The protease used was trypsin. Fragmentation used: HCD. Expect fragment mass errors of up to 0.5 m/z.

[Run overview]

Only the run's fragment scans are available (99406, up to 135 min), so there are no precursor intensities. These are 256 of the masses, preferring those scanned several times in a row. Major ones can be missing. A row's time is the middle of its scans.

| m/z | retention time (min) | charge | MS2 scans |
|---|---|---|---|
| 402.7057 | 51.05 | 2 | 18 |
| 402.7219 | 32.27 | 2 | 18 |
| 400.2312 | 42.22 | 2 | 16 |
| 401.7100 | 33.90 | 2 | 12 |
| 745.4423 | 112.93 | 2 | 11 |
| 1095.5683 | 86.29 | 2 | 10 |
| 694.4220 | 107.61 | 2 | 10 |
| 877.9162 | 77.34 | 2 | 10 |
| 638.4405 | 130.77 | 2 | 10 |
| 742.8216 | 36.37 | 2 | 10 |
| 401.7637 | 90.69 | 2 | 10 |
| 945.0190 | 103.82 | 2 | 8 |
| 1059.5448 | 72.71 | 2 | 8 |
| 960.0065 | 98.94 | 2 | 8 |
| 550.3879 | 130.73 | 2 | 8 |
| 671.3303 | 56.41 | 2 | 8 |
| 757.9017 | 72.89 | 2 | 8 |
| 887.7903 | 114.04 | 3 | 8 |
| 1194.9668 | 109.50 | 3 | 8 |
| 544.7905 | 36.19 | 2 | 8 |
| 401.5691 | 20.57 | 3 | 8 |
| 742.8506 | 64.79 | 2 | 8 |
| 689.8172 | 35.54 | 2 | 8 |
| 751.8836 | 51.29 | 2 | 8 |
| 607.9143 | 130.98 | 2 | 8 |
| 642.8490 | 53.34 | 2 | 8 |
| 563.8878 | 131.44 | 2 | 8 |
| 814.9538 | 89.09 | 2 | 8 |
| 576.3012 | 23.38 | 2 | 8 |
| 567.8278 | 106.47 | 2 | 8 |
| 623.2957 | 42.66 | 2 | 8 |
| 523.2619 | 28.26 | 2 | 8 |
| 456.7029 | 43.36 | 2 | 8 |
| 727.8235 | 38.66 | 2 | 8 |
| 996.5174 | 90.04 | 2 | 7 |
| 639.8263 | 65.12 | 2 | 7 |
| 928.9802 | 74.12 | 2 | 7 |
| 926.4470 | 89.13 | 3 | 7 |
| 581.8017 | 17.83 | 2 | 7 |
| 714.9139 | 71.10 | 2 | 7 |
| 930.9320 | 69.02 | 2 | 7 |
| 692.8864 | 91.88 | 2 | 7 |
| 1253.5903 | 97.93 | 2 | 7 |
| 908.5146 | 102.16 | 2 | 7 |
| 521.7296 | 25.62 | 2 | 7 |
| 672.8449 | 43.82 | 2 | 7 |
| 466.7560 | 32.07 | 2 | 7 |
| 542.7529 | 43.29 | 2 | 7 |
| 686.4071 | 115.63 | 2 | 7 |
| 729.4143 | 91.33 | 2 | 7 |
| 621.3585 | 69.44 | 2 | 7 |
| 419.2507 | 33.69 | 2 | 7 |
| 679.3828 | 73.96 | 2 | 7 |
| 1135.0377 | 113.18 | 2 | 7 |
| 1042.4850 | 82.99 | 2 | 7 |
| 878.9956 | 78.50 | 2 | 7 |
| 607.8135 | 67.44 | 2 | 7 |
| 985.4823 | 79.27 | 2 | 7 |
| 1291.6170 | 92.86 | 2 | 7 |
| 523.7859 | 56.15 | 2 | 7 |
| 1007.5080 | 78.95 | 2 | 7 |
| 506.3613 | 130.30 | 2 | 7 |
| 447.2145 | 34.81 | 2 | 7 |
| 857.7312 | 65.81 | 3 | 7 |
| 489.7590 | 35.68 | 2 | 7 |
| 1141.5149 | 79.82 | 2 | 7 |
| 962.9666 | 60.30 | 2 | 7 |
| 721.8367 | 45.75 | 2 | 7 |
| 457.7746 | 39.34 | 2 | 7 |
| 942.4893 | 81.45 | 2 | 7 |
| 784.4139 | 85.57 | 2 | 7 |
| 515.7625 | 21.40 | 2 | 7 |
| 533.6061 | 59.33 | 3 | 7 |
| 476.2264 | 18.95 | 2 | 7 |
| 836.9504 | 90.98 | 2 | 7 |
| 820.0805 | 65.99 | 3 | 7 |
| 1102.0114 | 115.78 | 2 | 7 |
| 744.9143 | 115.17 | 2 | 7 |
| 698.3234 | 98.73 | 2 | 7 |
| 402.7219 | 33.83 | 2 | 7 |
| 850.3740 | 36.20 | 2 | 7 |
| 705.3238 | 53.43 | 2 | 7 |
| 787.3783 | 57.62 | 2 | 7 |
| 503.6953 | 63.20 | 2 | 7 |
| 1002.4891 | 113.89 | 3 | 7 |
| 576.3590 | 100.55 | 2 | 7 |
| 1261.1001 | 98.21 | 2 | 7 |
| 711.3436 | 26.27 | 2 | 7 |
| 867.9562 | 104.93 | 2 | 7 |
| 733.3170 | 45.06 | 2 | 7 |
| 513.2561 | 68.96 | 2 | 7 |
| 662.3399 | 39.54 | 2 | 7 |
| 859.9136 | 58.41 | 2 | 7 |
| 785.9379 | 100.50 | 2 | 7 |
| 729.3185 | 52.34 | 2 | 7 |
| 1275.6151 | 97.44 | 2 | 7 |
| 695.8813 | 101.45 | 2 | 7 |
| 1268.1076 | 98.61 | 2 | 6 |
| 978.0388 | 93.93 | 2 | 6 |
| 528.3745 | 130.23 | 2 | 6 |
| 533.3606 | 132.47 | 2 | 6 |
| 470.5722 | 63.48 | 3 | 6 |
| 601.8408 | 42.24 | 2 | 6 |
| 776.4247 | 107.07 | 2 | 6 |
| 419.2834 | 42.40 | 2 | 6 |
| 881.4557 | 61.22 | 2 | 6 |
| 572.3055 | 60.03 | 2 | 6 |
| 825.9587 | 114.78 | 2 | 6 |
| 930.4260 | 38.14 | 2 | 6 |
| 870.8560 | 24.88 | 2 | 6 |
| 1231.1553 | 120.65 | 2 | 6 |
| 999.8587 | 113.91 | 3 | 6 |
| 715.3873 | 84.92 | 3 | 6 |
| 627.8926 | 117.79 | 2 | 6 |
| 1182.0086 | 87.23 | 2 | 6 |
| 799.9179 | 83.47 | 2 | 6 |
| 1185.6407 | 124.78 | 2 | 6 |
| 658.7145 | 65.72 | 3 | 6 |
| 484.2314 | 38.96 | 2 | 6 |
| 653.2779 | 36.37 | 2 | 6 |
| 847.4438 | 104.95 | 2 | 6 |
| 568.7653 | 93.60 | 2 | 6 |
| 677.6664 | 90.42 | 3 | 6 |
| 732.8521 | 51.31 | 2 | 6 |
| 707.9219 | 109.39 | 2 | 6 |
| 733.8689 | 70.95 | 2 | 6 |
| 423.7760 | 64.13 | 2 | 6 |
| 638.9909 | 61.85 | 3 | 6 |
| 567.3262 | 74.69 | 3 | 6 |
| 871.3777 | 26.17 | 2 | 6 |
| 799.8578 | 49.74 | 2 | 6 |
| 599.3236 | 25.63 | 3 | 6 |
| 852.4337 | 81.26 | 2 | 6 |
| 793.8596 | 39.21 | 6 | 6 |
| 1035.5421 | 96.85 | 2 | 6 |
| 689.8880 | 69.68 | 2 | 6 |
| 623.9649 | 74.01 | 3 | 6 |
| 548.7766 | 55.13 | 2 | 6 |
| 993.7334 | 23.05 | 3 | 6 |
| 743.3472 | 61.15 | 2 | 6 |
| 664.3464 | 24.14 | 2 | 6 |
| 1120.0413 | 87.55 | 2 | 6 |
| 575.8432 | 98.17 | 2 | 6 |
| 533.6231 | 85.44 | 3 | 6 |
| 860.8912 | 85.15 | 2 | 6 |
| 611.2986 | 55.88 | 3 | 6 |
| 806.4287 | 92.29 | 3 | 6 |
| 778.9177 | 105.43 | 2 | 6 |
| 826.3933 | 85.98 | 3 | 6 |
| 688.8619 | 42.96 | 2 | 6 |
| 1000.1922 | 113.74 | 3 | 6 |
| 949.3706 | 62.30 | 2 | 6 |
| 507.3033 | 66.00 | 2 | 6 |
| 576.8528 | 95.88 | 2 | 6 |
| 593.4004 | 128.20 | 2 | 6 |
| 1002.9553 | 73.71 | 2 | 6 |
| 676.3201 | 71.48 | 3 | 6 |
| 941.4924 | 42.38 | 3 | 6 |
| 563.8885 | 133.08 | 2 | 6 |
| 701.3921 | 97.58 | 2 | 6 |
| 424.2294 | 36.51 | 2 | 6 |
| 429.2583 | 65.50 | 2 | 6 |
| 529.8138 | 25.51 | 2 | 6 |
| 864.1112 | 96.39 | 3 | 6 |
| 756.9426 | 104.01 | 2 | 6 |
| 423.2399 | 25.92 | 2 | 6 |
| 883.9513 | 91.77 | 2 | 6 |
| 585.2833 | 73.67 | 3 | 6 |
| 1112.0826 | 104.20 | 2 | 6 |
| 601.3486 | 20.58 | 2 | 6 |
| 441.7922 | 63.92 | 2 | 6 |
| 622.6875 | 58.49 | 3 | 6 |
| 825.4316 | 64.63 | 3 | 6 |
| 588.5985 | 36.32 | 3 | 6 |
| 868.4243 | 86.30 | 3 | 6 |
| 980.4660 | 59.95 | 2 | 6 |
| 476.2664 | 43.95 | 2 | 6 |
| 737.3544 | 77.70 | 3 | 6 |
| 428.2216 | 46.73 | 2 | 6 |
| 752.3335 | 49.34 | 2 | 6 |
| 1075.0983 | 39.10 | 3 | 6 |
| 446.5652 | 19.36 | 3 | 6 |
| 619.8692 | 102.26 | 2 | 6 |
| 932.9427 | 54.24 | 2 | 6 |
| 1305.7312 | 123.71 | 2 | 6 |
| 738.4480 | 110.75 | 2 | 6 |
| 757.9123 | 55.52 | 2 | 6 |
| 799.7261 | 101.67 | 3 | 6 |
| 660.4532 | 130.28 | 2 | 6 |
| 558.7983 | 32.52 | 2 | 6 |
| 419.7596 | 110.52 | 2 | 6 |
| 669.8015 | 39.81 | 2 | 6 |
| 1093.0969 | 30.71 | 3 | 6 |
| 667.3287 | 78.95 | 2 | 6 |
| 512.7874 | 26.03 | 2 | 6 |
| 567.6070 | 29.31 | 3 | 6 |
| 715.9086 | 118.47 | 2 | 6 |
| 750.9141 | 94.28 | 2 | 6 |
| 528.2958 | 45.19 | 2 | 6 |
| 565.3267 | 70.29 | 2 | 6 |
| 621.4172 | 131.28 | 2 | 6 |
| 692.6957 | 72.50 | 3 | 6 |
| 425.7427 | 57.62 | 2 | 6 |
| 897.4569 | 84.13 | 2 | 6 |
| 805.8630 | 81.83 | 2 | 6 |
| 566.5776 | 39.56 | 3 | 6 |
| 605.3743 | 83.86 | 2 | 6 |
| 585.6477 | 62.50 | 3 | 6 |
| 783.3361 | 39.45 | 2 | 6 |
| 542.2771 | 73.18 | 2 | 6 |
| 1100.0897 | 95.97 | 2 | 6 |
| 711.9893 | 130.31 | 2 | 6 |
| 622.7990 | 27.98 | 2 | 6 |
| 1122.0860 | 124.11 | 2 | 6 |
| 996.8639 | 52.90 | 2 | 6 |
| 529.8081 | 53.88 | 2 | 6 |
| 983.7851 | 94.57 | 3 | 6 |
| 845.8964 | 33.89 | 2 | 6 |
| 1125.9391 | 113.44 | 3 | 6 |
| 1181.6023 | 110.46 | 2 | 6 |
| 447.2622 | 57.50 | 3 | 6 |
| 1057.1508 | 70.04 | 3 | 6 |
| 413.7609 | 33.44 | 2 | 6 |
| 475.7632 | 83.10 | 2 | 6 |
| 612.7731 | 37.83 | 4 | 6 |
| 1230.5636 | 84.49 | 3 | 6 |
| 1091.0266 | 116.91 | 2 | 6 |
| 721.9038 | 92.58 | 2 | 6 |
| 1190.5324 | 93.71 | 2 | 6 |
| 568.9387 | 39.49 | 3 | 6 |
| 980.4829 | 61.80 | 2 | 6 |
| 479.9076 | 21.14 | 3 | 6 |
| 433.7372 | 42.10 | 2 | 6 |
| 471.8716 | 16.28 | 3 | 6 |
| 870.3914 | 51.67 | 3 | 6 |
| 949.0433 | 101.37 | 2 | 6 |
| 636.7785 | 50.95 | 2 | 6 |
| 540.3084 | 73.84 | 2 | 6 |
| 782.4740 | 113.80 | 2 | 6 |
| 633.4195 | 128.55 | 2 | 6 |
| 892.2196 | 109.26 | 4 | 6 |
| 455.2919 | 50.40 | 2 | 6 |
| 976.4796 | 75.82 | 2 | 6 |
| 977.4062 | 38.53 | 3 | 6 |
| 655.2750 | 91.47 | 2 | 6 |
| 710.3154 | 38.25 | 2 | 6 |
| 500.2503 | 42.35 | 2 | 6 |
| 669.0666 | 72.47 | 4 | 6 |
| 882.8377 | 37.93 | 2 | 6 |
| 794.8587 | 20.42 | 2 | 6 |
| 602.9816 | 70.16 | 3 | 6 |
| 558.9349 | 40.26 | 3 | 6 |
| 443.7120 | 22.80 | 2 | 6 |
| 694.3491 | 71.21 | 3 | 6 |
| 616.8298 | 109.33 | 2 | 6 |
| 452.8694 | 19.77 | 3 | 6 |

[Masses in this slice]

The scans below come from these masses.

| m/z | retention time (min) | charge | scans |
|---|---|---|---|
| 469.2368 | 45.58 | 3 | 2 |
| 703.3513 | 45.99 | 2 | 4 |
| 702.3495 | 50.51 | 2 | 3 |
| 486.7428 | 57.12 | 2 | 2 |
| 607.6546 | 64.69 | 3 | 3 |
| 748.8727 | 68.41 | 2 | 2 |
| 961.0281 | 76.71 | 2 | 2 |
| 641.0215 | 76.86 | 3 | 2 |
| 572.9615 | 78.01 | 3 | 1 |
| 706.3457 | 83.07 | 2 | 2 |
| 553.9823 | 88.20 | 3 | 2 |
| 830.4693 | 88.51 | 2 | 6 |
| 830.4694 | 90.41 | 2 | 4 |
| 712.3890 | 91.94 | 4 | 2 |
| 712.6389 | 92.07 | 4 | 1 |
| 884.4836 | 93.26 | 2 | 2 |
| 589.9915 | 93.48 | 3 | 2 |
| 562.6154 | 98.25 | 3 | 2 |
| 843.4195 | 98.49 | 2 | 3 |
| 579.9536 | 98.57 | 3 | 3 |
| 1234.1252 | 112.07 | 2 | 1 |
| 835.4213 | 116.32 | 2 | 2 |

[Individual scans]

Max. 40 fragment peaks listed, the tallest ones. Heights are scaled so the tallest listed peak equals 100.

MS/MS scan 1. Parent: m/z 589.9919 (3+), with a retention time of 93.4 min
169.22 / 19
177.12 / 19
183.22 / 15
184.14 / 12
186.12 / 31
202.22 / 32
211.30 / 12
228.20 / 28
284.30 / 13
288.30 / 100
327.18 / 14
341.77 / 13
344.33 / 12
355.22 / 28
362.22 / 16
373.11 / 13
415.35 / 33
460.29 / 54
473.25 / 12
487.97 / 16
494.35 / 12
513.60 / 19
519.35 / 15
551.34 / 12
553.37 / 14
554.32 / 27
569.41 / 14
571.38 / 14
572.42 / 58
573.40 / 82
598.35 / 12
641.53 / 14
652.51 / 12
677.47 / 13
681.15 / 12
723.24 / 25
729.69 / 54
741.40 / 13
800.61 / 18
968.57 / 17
Candidate peptides: {"TPEQIATLNAGVLGDLR": "confident, 99%"}
Matched peaks: 202.22 is y3++; 288.30 is y2; 460.29 is y4; 551.34 is b5-H2O; 569.41 is b5; 573.40 is y5; 598.35 is b12++; 729.69 is y7; 741.40 is b7; 800.61 is y8; 968.57 is b9

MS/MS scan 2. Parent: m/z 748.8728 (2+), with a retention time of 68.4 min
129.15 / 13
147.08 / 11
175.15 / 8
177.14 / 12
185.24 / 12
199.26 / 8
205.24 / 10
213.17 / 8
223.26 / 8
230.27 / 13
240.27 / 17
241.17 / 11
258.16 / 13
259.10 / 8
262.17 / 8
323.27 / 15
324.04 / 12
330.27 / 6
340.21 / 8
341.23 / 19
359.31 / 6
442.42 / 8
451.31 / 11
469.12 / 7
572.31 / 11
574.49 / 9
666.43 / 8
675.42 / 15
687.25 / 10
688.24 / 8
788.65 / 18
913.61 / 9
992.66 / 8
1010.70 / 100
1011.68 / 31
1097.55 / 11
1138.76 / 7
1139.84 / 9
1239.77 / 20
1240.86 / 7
Candidate peptides: {"EQTQPLIDYYAR": "confident, 99%"}
Matched peaks: 175.15 is y1; 230.27 is a2; 240.27 is b2-H2O; 258.16 is b2; 341.23 is b3-H2O; 359.31 is b3; 469.12 is b4-H2O; 572.31 is y4; 675.42 is y11-H2O++; 687.25 is y5; 913.61 is y7; 992.66 is y8-H2O; 1010.70 is y8; 1011.68 is y8 13C; 1138.76 is y9; 1239.77 is y10; 1240.86 is y10 13C

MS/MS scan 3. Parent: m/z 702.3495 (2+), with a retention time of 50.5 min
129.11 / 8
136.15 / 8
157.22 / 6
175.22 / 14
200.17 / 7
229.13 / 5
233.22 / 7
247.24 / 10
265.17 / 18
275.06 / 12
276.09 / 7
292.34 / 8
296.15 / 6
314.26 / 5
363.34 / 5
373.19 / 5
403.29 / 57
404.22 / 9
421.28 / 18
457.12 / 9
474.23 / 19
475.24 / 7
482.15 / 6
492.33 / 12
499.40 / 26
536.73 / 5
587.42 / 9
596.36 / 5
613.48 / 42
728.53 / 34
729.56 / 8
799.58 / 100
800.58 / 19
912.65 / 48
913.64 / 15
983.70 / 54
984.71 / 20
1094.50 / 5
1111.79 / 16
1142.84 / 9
Candidate peptides: {"EYQALADNPNIR": "confident, 99%"}
Matched peaks: 136.15 is immonium Y; 157.22 is y1-H2O; 175.22 is y1; 265.17 is a2; 403.29 is b3-H2O; 421.28 is b3; 457.12 is y8++; 474.23 is b4-H2O; 492.33 is b4; 499.40 is y4; 587.42 is b5-H2O; 596.36 is y5-NH3; 613.48 is y5; 728.53 is y6; 729.56 is y6 13C; 799.58 is y7; 800.58 is y7 13C; 912.65 is y8; 913.64 is y8 13C; 983.70 is y9; 984.71 is y9 13C; 1111.79 is y10

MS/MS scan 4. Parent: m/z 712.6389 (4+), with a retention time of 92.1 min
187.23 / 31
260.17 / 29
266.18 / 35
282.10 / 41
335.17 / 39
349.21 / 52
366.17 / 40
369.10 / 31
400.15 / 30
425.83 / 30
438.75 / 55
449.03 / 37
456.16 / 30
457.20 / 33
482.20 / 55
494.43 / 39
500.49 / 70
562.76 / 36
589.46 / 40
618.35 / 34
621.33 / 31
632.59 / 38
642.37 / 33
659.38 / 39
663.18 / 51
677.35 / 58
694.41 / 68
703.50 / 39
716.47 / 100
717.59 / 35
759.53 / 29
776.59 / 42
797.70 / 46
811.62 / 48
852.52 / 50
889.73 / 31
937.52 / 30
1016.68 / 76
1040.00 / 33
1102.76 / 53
Candidate peptides: {"EHVPPPGTPLVVAANHQSALDPFLIAR picked at isotope +1": "probable, 85%", "another sequence or form": "unlikely, 15%"}
Matched peaks: 366.17 is b3; 562.76 is b11++; 716.47 is y6; 717.59 is y6 13C; 1016.68 is y19++; 1102.76 is y10

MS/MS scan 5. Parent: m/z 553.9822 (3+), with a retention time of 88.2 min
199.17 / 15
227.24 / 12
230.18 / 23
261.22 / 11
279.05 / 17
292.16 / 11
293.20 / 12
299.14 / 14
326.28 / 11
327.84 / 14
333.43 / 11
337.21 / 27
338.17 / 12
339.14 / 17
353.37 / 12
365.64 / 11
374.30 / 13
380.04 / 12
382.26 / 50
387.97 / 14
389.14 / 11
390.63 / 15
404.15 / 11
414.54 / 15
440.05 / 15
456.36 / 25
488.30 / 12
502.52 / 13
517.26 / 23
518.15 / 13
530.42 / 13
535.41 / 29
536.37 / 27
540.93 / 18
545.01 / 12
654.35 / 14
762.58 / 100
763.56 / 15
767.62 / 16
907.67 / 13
Candidate peptides: {"TQIIISEIPYQLNK": "confident, 99%"}
Matched peaks: 230.18 is b2; 261.22 is y2; 326.28 is b3-NH3; 333.43 is y5++; 374.30 is y3; 456.36 is b4; 762.58 is y6; 763.56 is y6 13C

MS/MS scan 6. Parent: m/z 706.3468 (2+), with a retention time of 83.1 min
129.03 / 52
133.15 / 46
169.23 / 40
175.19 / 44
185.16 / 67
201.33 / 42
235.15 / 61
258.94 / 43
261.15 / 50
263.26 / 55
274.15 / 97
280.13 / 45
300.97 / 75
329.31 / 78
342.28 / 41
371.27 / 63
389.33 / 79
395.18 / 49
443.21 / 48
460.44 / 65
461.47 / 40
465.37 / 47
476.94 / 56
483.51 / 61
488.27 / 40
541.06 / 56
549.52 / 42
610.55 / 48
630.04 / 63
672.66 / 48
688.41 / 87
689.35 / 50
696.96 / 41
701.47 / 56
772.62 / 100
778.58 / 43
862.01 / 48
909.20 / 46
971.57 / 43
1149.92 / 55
Candidate peptides: {"VYDDFAAGLADVR": "confident, 99%"}
Matched peaks: 175.19 is y1; 235.15 is a2; 263.26 is b2; 274.15 is y2; 389.33 is y3; 460.44 is y4; 701.47 is y7; 772.62 is y8; 1149.92 is y11

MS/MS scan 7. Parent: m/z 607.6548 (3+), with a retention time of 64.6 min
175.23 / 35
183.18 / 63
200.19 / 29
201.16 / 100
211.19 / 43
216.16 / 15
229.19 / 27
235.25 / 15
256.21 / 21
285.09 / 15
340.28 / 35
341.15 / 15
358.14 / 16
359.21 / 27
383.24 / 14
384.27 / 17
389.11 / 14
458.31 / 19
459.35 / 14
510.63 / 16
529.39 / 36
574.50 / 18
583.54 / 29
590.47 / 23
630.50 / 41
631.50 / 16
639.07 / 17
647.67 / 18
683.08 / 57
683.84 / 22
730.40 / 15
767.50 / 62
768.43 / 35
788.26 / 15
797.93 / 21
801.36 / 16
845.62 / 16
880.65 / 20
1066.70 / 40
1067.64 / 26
Candidate peptides: {"EVEVAQVDALHTGLPSR": "confident, 99%"}
Matched peaks: 175.23 is y1; 201.16 is a2; 211.19 is b2-H2O; 229.19 is b2; 340.28 is b3-H2O; 358.14 is b3; 359.21 is y3; 384.27 is y7++; 529.39 is y5; 574.50 is y11-H2O++; 583.54 is y11++; 630.50 is y6; 631.50 is y6 13C; 647.67 is y12++; 683.08 is y13++; 767.50 is y7; 768.43 is y7 13C; 880.65 is y8; 1066.70 is y10; 1067.64 is y10 13C

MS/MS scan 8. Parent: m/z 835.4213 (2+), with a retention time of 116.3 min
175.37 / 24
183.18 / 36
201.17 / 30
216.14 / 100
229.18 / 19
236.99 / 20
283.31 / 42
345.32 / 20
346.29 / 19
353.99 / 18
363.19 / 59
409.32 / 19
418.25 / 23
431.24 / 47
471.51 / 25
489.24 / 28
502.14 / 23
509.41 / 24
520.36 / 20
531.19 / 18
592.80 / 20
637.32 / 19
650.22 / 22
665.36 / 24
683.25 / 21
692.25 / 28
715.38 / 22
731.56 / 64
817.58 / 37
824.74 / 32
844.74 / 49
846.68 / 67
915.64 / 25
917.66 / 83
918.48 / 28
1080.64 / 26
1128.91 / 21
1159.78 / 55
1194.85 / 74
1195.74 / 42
Candidate peptides: {"TNFINYAMNVIVDR": "confident, 99%"}
Matched peaks: 175.37 is y1; 216.14 is b2; 345.32 is b3-H2O; 363.19 is b3; 715.38 is y6; 824.74 is b7; 846.68 is y7; 917.66 is y8; 918.48 is y8 13C; 1080.64 is y9; 1194.85 is y10; 1195.74 is y10 13C

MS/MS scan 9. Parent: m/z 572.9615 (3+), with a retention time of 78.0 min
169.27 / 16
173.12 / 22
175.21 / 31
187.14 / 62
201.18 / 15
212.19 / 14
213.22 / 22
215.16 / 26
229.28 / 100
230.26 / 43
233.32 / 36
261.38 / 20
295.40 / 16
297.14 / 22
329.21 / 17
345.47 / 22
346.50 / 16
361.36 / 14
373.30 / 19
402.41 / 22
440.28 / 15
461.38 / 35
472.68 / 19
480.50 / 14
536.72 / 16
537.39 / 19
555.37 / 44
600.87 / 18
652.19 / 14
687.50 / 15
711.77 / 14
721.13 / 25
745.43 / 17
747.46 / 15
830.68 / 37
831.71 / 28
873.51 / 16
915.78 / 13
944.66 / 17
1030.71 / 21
Candidate peptides: {"RM[Oxidation]LQEAVDALIDNGR": "unlikely, 25%", "RM[Oxidation]LQEAVDALLDNGR": "unlikely, 25%", "another sequence or form": "possible, 50%"}
Matched peaks for the first candidate: 175.21 is y1; 215.16 is y2-NH3; 373.30 is b6++; 461.38 is y4; 480.50 is b8++; 687.50 is y6; 745.43 is b6; 873.51 is y8; 1030.71 is b9

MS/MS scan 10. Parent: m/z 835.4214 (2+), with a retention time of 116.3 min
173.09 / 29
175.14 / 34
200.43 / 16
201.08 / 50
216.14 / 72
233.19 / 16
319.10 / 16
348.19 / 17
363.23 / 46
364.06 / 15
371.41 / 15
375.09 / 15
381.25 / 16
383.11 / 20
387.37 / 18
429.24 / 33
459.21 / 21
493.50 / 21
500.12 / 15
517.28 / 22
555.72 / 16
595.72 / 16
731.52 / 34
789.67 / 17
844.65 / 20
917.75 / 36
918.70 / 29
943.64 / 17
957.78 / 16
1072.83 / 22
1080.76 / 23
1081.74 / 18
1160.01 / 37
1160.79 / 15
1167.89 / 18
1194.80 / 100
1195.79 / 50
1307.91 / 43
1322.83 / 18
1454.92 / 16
Same precursor as scan 8 and at about the same time. Recurring here: that scan's b2, b3, y1, y8, y9 and y10.
Candidate peptides: {"TNFINYAMNVIVDR": "probable, 90%"}
Matched peaks: 175.14 is y1; 216.14 is b2; 363.23 is b3; 364.06 is b3 13C; 371.41 is y3-H2O; 459.21 is b4-NH3 or y8++; 917.75 is y8; 1080.76 is y9; 1081.74 is y9 13C; 1194.80 is y10; 1195.79 is y10 13C; 1307.91 is y11; 1454.92 is y12

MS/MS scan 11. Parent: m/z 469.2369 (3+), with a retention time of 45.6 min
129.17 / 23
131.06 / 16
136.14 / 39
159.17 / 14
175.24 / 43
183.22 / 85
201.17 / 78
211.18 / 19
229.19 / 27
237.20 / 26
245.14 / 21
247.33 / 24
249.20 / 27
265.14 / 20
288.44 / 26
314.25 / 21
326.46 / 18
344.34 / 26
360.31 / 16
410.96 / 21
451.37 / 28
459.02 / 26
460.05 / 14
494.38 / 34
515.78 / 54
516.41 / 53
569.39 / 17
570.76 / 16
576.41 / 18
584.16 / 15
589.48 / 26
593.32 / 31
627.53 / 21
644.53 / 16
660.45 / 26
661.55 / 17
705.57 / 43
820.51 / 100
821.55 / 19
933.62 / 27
Candidate peptides: {"EVFPIDESEKGR": "confident, 99%"}
Matched peaks: 175.24 is y1; 201.17 is a2; 211.18 is b2-H2O; 229.19 is b2; 344.34 is y6-H2O++ or y9+++; 360.31 is y3; 410.96 is y7++; 515.78 is y9++; 576.41 is y5; 589.48 is y10++; 705.57 is y6; 820.51 is y7; 821.55 is y7 13C; 933.62 is y8

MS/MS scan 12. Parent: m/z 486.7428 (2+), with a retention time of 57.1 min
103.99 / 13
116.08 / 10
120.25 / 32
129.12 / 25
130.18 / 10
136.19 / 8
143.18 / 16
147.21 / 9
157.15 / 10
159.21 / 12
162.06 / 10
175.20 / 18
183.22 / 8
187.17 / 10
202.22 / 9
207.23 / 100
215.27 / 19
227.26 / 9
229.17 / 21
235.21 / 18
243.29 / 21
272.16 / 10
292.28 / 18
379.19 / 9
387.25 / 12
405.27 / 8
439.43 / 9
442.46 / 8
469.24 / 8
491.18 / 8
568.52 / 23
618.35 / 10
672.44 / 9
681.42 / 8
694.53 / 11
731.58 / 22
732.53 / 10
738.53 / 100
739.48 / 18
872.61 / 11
Candidate peptides: {"SFGLETYR": "confident, 99%"}
Matched peaks: 120.25 is immonium F; 136.19 is immonium Y; 157.15 is y1-H2O; 175.20 is y1; 207.23 is a2; 235.21 is b2; 292.28 is b3; 387.25 is b4-H2O; 405.27 is b4; 439.43 is y3; 568.52 is y4; 681.42 is y5; 738.53 is y6; 739.48 is y6 13C

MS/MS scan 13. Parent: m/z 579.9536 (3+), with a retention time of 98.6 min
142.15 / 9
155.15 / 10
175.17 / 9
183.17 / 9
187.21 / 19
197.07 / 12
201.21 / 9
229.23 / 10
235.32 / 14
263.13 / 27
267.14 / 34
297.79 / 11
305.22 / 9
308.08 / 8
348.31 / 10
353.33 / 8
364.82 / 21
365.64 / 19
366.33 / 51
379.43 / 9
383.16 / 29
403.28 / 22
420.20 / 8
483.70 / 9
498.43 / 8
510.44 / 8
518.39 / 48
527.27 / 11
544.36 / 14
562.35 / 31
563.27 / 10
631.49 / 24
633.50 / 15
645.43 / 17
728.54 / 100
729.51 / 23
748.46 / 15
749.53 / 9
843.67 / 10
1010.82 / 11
Candidate peptides: {"EHVPGLDFDPLDLDR": "confident, 99%"}
Matched peaks: 175.17 is y1; 267.14 is b2; 348.31 is b3-H2O; 364.82 is y6++; 366.33 is b3; 403.28 is y3; 518.39 is y4; 544.36 is y9-H2O++; 631.49 is y5; 633.50 is b6; 728.54 is y6; 729.51 is y6 13C; 748.46 is b7; 749.53 is b7 13C; 843.67 is y7

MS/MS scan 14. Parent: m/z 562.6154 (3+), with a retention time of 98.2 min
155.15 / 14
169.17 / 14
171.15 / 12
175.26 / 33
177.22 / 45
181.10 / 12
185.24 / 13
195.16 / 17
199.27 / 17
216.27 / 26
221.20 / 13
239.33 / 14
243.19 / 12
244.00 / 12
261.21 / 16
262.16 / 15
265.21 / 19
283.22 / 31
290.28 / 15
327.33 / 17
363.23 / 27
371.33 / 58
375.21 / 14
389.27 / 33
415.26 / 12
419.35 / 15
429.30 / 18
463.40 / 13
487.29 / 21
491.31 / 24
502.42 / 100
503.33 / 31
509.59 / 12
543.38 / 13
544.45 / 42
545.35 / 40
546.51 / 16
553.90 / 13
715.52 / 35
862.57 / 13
Relative to scan 10, this peptide measures about 16.00 Da heavier. Recurring here: that scan's b2, b3 and y1.
Candidate peptides: {"TNFINYAM[Oxidation]NVIVDR": "confident, 99%"}
Matched peaks: 175.26 is y1; 199.27 is b2-NH3; 216.27 is b2; 290.28 is y2; 363.23 is b3; 371.33 is y3-H2O; 389.27 is y3; 502.42 is y4; 503.33 is y4 13C; 543.38 is b9++; 715.52 is y6; 862.57 is y7

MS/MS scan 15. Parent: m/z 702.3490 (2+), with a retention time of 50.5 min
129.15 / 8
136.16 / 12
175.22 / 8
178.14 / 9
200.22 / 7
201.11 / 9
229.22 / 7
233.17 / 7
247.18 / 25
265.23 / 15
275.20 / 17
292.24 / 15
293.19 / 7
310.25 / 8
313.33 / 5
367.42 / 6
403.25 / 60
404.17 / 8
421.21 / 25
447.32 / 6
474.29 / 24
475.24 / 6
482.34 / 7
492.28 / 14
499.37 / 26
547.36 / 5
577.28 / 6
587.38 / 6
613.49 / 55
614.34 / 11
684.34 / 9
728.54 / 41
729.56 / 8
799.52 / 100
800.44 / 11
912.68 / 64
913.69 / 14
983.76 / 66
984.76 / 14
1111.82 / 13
The same precursor as scan 3 and at about the same time. Recurring here: that scan's y1, y4, y5, y6, y7, y8, y9 and y10.
Candidate peptides: {"EYQALADNPNIR": "confident, 99%"}
Matched peaks: 136.16 is immonium Y; 175.22 is y1; 265.23 is a2; 275.20 is b2-H2O; 403.25 is b3-H2O; 421.21 is b3; 474.29 is b4-H2O; 482.34 is y4-NH3; 492.28 is b4; 499.37 is y4; 547.36 is y10-H2O++; 577.28 is a5; 587.38 is b5-H2O; 613.49 is y5; 614.34 is y5 13C; 728.54 is y6; 729.56 is y6 13C; 799.52 is y7; 800.44 is y7 13C; 912.68 is y8; 913.69 is y8 13C; 983.76 is y9; 984.76 is y9 13C; 1111.82 is y10

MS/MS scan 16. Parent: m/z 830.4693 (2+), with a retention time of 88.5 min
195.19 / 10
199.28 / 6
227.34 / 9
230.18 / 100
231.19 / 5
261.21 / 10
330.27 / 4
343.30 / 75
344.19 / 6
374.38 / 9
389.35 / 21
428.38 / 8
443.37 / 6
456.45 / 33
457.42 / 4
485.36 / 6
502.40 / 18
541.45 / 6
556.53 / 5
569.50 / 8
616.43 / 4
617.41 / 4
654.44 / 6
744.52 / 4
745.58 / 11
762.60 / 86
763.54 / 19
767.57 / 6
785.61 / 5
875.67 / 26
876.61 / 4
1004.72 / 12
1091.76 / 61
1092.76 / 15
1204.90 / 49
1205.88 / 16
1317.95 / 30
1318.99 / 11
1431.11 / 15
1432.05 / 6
The same neutral mass as scan 5, at another charge and at about the same time. The peaks in common include that scan's b2, b4, y2, y3 and y6.
Candidate peptides: {"TQIIISEIPYQLNK": "confident, 99%"}
Matched peaks: 230.18 is b2; 261.21 is y2; 343.30 is b3; 374.38 is y3; 428.38 is a4; 456.45 is b4; 457.42 is b4 13C; 485.36 is y4-NH3; 502.40 is y4; 541.45 is a5; 569.50 is b5; 744.52 is y6-H2O; 745.58 is y6-NH3; 762.60 is y6; 763.54 is y6 13C; 767.57 is b7-H2O; 785.61 is b7; 875.67 is y7; 876.61 is y7 13C; 1004.72 is y8; 1091.76 is y9; 1092.76 is y9 13C; 1204.90 is y10; 1205.88 is y10 13C; 1317.95 is y11; 1318.99 is y11 13C; 1431.11 is y12; 1432.05 is y12 13C

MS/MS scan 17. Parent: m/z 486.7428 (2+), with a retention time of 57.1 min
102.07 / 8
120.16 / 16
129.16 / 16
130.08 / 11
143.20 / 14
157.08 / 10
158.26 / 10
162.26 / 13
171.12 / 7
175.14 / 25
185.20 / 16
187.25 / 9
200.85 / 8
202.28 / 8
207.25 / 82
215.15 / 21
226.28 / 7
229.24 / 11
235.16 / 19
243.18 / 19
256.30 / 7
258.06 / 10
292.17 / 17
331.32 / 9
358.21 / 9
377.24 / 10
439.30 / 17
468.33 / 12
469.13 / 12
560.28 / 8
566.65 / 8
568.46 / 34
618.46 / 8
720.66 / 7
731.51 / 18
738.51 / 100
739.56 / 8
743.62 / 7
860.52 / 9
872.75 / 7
The same precursor as scan 12 and at about the same time. Recurring here: scan 12's b2, b3, y1, y3, y4 and y6.
Candidate peptides: {"SFGLETYR": "confident, 98%"}
Matched peaks: 120.16 is immonium F; 157.08 is y1-H2O; 175.14 is y1; 207.25 is a2; 235.16 is b2; 292.17 is b3; 377.24 is a4; 439.30 is y3; 568.46 is y4; 738.51 is y6; 739.56 is y6 13C

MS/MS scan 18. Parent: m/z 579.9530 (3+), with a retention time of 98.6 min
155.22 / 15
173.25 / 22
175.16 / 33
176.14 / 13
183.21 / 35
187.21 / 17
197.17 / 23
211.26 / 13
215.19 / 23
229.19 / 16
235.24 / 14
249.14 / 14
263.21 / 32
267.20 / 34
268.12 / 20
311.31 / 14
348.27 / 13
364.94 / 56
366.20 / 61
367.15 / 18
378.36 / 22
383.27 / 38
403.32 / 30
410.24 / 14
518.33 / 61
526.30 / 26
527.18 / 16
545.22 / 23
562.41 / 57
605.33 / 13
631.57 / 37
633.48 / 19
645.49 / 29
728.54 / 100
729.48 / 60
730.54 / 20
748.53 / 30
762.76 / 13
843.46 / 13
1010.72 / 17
Same precursor as scan 13 and at about the same time. Recurring here: that scan's b7, y1, y3, y4, y5, y6, y6++ and y7.
Candidate peptides: {"EHVPGLDFDPLDLDR": "confident, 99%"}
Matched peaks: 175.16 is y1; 249.14 is b2-H2O; 267.20 is b2; 348.27 is b3-H2O; 364.94 is y6++; 366.20 is b3; 367.15 is b3 13C; 403.32 is y3; 518.33 is y4; 605.33 is a6; 631.57 is y5; 633.48 is b6; 728.54 is y6; 729.48 is y6 13C; 748.53 is b7; 843.46 is y7; 1010.72 is b9

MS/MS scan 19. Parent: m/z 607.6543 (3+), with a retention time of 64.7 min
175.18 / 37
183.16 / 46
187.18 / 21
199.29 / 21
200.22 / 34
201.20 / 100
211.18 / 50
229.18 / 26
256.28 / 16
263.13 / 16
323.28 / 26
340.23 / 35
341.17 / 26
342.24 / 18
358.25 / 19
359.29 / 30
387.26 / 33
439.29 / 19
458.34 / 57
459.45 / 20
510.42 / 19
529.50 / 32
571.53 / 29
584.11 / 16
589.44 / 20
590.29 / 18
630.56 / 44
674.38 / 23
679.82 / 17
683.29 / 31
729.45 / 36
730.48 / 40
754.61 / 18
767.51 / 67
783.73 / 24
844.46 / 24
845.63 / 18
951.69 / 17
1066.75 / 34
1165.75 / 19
The same precursor as scan 7 and at about the same time. Shared peaks include that scan's b3, y1, y3, y5, y6, y7, y10 and y13++.
Candidate peptides: {"EVEVAQVDALHTGLPSR": "confident, 99%"}
Matched peaks: 175.18 is y1; 201.20 is a2; 211.18 is b2-H2O; 229.18 is b2; 340.23 is b3-H2O; 358.25 is b3; 359.29 is y3; 439.29 is b4-H2O; 510.42 is b5-H2O; 529.50 is y5; 630.56 is y6; 683.29 is y13++; 767.51 is y7; 951.69 is y9; 1066.75 is y10; 1165.75 is y11

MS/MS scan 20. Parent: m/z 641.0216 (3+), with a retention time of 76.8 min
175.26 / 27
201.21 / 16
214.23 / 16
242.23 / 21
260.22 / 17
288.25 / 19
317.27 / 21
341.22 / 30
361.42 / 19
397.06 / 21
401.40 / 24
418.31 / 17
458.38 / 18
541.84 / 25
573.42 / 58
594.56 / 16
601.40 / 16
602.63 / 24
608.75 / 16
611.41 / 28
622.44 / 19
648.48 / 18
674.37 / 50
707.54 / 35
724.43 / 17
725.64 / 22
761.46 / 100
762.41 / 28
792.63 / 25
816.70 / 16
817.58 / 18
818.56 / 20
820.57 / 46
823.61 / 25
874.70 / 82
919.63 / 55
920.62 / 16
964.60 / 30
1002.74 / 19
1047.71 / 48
Candidate peptides: {"LAQEHQLVQLSTGDILR": "confident, 99%"}
Matched peaks: 175.26 is y1; 201.21 is y3++; 288.25 is y2; 401.40 is y3; 573.42 is y5; 674.37 is y6; 707.54 is b6; 761.46 is y7; 762.41 is y7 13C; 817.58 is b15++; 820.57 is b7; 874.70 is y8; 919.63 is b8; 920.62 is b8 13C; 1002.74 is y9; 1047.71 is b9

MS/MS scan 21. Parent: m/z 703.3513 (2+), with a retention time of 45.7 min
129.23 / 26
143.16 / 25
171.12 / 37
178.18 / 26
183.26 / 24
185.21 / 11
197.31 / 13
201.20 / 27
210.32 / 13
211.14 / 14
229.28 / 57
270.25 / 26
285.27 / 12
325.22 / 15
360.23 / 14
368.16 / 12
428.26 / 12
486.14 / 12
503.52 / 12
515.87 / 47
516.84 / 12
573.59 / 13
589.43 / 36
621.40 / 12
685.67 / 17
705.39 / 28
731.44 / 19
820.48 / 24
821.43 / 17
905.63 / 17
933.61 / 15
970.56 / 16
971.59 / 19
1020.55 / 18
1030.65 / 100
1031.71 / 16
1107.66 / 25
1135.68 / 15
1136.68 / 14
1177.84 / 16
Same neutral mass as scan 11, at another charge and at about the same time. The peaks in common include that scan's b2, y3, y6, y7, y8, y9++ and y10++.
Candidate peptides: {"EVFPIDESEKGR": "confident, 99%"}
Matched peaks: 201.20 is a2; 211.14 is b2-H2O; 229.28 is b2; 360.23 is y3; 515.87 is y9++; 589.43 is y10++; 705.39 is y6; 820.48 is y7; 821.43 is y7 13C; 933.61 is y8; 1030.65 is y9; 1031.71 is y9 13C; 1177.84 is y10

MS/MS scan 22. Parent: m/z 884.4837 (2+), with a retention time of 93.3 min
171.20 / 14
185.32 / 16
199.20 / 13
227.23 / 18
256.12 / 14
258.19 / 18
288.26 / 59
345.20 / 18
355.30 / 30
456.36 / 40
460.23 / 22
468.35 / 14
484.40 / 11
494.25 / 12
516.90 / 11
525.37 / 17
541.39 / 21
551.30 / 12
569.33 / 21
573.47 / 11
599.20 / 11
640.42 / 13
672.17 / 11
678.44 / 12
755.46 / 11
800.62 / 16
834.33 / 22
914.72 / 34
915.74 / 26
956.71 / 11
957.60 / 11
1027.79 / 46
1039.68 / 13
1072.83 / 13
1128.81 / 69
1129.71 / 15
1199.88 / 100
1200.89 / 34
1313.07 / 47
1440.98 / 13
The same neutral mass as scan 1, at another charge and at about the same time. The peaks in common include scan 1's b5, y2, y4, y5 and y8.
Candidate peptides: {"TPEQIATLNAGVLGDLR": "confident, 99%"}
Matched peaks: 171.20 is a2; 199.20 is b2; 288.26 is y2; 456.36 is b4; 460.23 is y4; 541.39 is a5; 551.30 is b5-H2O; 569.33 is b5; 573.47 is y5; 640.42 is b6; 800.62 is y8; 834.33 is y16++; 914.72 is y9; 1027.79 is y10; 1039.68 is b10; 1128.81 is y11; 1129.71 is y11 13C; 1199.88 is y12; 1200.89 is y12 13C; 1313.07 is y13; 1440.98 is y14

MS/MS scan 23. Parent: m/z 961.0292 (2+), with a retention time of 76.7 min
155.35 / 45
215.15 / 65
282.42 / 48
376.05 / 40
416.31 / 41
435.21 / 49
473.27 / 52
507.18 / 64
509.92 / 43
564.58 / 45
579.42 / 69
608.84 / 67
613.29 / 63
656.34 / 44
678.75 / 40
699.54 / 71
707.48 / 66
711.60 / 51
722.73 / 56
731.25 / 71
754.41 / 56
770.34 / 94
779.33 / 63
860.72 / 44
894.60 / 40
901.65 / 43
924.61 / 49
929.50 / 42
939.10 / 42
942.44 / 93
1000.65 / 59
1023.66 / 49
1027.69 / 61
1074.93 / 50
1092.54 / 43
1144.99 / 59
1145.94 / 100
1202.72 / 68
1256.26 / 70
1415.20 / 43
Candidate peptides: {"LAQEHQLVQLSTGDILR": "possible, 60%", "another sequence or form": "possible, 40%"}
Matched peaks: 579.42 is b5; 707.48 is b6

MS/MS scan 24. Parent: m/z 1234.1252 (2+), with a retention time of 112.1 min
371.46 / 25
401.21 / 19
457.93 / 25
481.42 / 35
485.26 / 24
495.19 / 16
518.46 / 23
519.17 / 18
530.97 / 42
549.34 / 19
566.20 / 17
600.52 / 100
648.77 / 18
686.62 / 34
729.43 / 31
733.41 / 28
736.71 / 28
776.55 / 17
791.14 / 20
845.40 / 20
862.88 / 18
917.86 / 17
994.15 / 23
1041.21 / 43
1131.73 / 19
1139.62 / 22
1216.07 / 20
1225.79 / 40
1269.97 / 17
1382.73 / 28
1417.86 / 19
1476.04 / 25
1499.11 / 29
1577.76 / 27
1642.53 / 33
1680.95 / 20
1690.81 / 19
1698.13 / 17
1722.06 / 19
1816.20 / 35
Candidate peptides: {"VQVSAYQLGDYLTADIEPLDAGK picked at isotope +1": "possible, 60%", "another sequence or form": "possible, 40%"}
Matched peaks: 485.26 is b5; 600.52 is y6; 729.43 is y7; 776.55 is b7; 1577.76 is y15; 1690.81 is y16

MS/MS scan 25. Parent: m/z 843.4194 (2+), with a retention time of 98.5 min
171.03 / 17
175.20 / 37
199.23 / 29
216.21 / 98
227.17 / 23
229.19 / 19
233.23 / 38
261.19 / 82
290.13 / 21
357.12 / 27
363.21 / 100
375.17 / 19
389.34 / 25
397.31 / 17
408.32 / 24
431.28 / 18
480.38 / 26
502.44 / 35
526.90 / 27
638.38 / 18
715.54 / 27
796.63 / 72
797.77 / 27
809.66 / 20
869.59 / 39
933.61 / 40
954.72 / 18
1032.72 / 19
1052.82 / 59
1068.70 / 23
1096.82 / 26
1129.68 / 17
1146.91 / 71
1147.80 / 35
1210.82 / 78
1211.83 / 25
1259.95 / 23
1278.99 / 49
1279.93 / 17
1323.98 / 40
Same neutral mass as scan 14, at another charge and at about the same time. Shared peaks include scan 14's b2, b3, y1, y2, y3, y4 and y6.
Candidate peptides: {"TNFINYAM[Oxidation]NVIVDR": "confident, 99%"}
Matched peaks: 175.20 is y1; 199.23 is b2-NH3; 216.21 is b2; 290.13 is y2; 363.21 is b3; 389.34 is y3; 502.44 is y4; 715.54 is y6; 933.61 is y8; 1096.82 is y9; 1210.82 is y10; 1211.83 is y10 13C; 1323.98 is y11

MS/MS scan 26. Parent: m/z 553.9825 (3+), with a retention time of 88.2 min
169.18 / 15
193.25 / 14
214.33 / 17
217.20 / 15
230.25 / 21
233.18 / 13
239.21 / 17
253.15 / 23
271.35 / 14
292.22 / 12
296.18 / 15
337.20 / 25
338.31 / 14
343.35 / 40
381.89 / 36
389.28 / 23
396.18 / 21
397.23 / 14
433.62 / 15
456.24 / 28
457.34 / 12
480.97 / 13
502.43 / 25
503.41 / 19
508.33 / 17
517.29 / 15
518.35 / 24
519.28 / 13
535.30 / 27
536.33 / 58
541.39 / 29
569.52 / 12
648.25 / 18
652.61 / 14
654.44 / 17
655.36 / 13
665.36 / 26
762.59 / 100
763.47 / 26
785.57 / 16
The same neutral mass as scan 16, at another charge and at about the same time. Recurring here: that scan's b2, b3, b5, b7, y4 and y6.
Candidate peptides: {"TQIIISEIPYQLNK": "confident, 99%"}
Matched peaks: 230.25 is b2; 343.35 is b3; 381.89 is y6++; 502.43 is y4; 569.52 is b5; 665.36 is y5; 762.59 is y6; 763.47 is y6 13C; 785.57 is b7

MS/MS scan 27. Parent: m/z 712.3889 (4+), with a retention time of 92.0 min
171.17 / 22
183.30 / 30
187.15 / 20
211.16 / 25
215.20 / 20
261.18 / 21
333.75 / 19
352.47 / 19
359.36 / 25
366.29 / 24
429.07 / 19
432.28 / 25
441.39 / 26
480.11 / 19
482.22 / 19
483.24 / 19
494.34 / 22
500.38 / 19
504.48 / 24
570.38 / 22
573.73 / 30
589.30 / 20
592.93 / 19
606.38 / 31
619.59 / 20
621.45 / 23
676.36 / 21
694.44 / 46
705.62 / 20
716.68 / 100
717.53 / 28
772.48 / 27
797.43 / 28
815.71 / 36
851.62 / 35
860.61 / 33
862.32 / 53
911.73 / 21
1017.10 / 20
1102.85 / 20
Candidate peptides: {"EHVPPPGTPLVVAANHQSALDPFLIAR": "probable, 85%", "another sequence or form": "unlikely, 15%"}
Matched peaks: 359.36 is y3; 366.29 is b3; 619.59 is y5; 716.68 is y6; 717.53 is y6 13C; 797.43 is b8-H2O; 815.71 is b8; 862.32 is y16++; 911.73 is y17++; 1102.85 is y10

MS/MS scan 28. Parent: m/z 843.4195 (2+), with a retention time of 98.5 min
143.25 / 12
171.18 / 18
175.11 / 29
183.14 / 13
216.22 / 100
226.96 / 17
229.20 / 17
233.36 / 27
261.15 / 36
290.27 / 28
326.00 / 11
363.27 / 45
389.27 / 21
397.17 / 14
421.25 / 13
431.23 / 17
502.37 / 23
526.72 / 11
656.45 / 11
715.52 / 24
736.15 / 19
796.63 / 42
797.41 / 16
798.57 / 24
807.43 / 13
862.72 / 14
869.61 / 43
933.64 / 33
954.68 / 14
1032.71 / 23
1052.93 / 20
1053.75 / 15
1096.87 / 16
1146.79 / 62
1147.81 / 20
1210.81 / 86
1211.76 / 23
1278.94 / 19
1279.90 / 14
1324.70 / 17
The same neutral mass as scan 14, in a different charge state and at about the same time. Shared peaks include that scan's b2, b3, y1, y2, y3, y4, y6 and y7.
Candidate peptides: {"TNFINYAM[Oxidation]NVIVDR": "confident, 99%"}
Matched peaks: 175.11 is y1; 216.22 is b2; 290.27 is y2; 363.27 is b3; 389.27 is y3; 502.37 is y4; 715.52 is y6; 736.15 is y12++; 807.43 is b7-NH3; 862.72 is y7; 933.64 is y8; 1210.81 is y10; 1211.76 is y10 13C

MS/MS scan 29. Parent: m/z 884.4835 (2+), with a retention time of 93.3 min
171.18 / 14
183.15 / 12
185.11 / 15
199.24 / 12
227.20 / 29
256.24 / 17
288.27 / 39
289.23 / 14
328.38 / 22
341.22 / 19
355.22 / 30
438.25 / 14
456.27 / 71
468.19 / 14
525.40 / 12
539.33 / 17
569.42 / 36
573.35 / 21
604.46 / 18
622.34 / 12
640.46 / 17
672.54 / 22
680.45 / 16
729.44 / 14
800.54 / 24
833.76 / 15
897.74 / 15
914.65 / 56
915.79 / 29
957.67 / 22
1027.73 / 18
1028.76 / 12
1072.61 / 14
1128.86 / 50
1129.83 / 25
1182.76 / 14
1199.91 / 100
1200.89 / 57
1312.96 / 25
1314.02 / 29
The same precursor as scan 22 and at about the same time. Shared peaks include that scan's y2, y5, y8, y9, y10, y11, y12 and y13.
Candidate peptides: {"TPEQIATLNAGVLGDLR": "confident, 99%"}
Matched peaks: 171.18 is a2; 199.24 is b2; 288.27 is y2; 328.38 is b3; 438.25 is b4-H2O; 456.27 is b4; 569.42 is b5; 573.35 is y5; 622.34 is b6-H2O; 640.46 is b6; 672.54 is y6; 729.44 is y7; 800.54 is y8; 914.65 is y9; 915.79 is y9 13C; 1027.73 is y10; 1028.76 is y10 13C; 1128.86 is y11; 1129.83 is y11 13C; 1182.76 is y12-NH3; 1199.91 is y12; 1200.89 is y12 13C; 1312.96 is y13

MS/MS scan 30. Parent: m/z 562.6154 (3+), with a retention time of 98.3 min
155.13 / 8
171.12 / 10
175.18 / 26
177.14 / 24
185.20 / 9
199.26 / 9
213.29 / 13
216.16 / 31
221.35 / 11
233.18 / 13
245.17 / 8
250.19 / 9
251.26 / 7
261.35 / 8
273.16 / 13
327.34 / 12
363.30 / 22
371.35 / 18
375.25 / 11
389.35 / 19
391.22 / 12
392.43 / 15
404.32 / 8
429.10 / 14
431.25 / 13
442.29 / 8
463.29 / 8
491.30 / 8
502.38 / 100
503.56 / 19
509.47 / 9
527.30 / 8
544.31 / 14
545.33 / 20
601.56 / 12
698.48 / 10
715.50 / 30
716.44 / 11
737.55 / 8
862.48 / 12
Same precursor as scan 14 and at about the same time. Shared peaks include that scan's b2, b3, y1, y3, y4, y6 and y7.
Candidate peptides: {"TNFINYAM[Oxidation]NVIVDR": "confident, 99%"}
Matched peaks: 175.18 is y1; 216.16 is b2; 273.16 is y2-NH3; 363.30 is b3; 389.35 is y3; 502.38 is y4; 503.56 is y4 13C; 601.56 is y5; 698.48 is y6-NH3; 715.50 is y6; 716.44 is y6 13C; 862.48 is y7

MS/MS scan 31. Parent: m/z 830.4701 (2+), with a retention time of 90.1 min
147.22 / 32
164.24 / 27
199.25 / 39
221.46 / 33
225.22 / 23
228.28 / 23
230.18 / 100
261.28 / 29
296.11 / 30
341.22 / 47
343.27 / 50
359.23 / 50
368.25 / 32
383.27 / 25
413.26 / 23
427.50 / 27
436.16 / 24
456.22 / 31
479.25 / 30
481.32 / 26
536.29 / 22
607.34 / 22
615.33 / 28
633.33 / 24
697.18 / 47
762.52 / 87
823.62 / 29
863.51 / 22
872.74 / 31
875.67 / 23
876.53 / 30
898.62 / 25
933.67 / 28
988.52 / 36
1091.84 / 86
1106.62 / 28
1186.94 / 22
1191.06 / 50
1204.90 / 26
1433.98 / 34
The same neutral mass as scan 26, at another charge, but 2 min later. The peaks in common include scan 26's b2, b3 and y6.
Candidate peptides: {"TQIIISEIPYQLNK": "confident, 99%"}
Matched peaks: 147.22 is y1; 230.18 is b2; 261.28 is y2; 343.27 is b3; 456.22 is b4; 762.52 is y6; 875.67 is y7; 898.62 is b8; 1091.84 is y9; 1204.90 is y10

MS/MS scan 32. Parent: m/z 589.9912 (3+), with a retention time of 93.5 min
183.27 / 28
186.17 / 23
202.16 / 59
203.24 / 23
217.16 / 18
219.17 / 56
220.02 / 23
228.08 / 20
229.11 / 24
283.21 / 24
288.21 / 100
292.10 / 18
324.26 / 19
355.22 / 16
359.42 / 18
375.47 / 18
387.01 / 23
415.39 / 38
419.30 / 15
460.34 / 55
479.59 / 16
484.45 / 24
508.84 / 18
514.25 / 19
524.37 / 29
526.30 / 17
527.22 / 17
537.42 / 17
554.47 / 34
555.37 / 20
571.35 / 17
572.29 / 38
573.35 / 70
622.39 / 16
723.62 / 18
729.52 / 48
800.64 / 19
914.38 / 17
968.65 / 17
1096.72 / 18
The same neutral mass as scan 29, at another charge and at about the same time. The peaks in common include scan 29's y2, y5, y7 and y8.
Candidate peptides: {"TPEQIATLNAGVLGDLR": "confident, 99%"}
Matched peaks: 202.16 is y3++; 288.21 is y2; 460.34 is y4; 514.25 is y10++; 573.35 is y5; 622.39 is b6-H2O; 729.52 is y7; 800.64 is y8; 968.65 is b9; 1096.72 is b11

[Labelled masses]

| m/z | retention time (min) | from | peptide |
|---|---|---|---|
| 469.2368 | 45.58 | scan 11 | EVFPIDESEKGR |
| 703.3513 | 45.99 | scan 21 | EVFPIDESEKGR |
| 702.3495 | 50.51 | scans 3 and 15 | EYQALADNPNIR |
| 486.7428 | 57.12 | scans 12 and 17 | SFGLETYR |
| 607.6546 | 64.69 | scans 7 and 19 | EVEVAQVDALHTGLPSR |
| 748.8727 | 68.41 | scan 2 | EQTQPLIDYYAR |
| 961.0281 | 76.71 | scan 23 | LAQEHQLVQLSTGDILR (uncertain) |
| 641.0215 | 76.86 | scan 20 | LAQEHQLVQLSTGDILR |
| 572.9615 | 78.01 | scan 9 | RM[Oxidation]LQEAVDALIDNGR (only a guess) |
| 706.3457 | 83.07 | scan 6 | VYDDFAAGLADVR |
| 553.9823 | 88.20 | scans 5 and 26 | TQIIISEIPYQLNK |
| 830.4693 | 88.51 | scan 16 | TQIIISEIPYQLNK |
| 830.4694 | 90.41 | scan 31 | TQIIISEIPYQLNK |
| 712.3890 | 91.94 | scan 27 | EHVPPPGTPLVVAANHQSALDPFLIAR |
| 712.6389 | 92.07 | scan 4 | EHVPPPGTPLVVAANHQSALDPFLIAR picked at isotope +1 |
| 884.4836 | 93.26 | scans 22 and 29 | TPEQIATLNAGVLGDLR |
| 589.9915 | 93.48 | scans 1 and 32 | TPEQIATLNAGVLGDLR |
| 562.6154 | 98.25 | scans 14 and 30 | TNFINYAM[Oxidation]NVIVDR |
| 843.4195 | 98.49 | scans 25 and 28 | TNFINYAM[Oxidation]NVIVDR |
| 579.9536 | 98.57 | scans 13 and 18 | EHVPGLDFDPLDLDR |
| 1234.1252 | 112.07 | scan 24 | VQVSAYQLGDYLTADIEPLDAGK picked at isotope +1 (uncertain) |
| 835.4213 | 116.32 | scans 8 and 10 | TNFINYAMNVIVDR |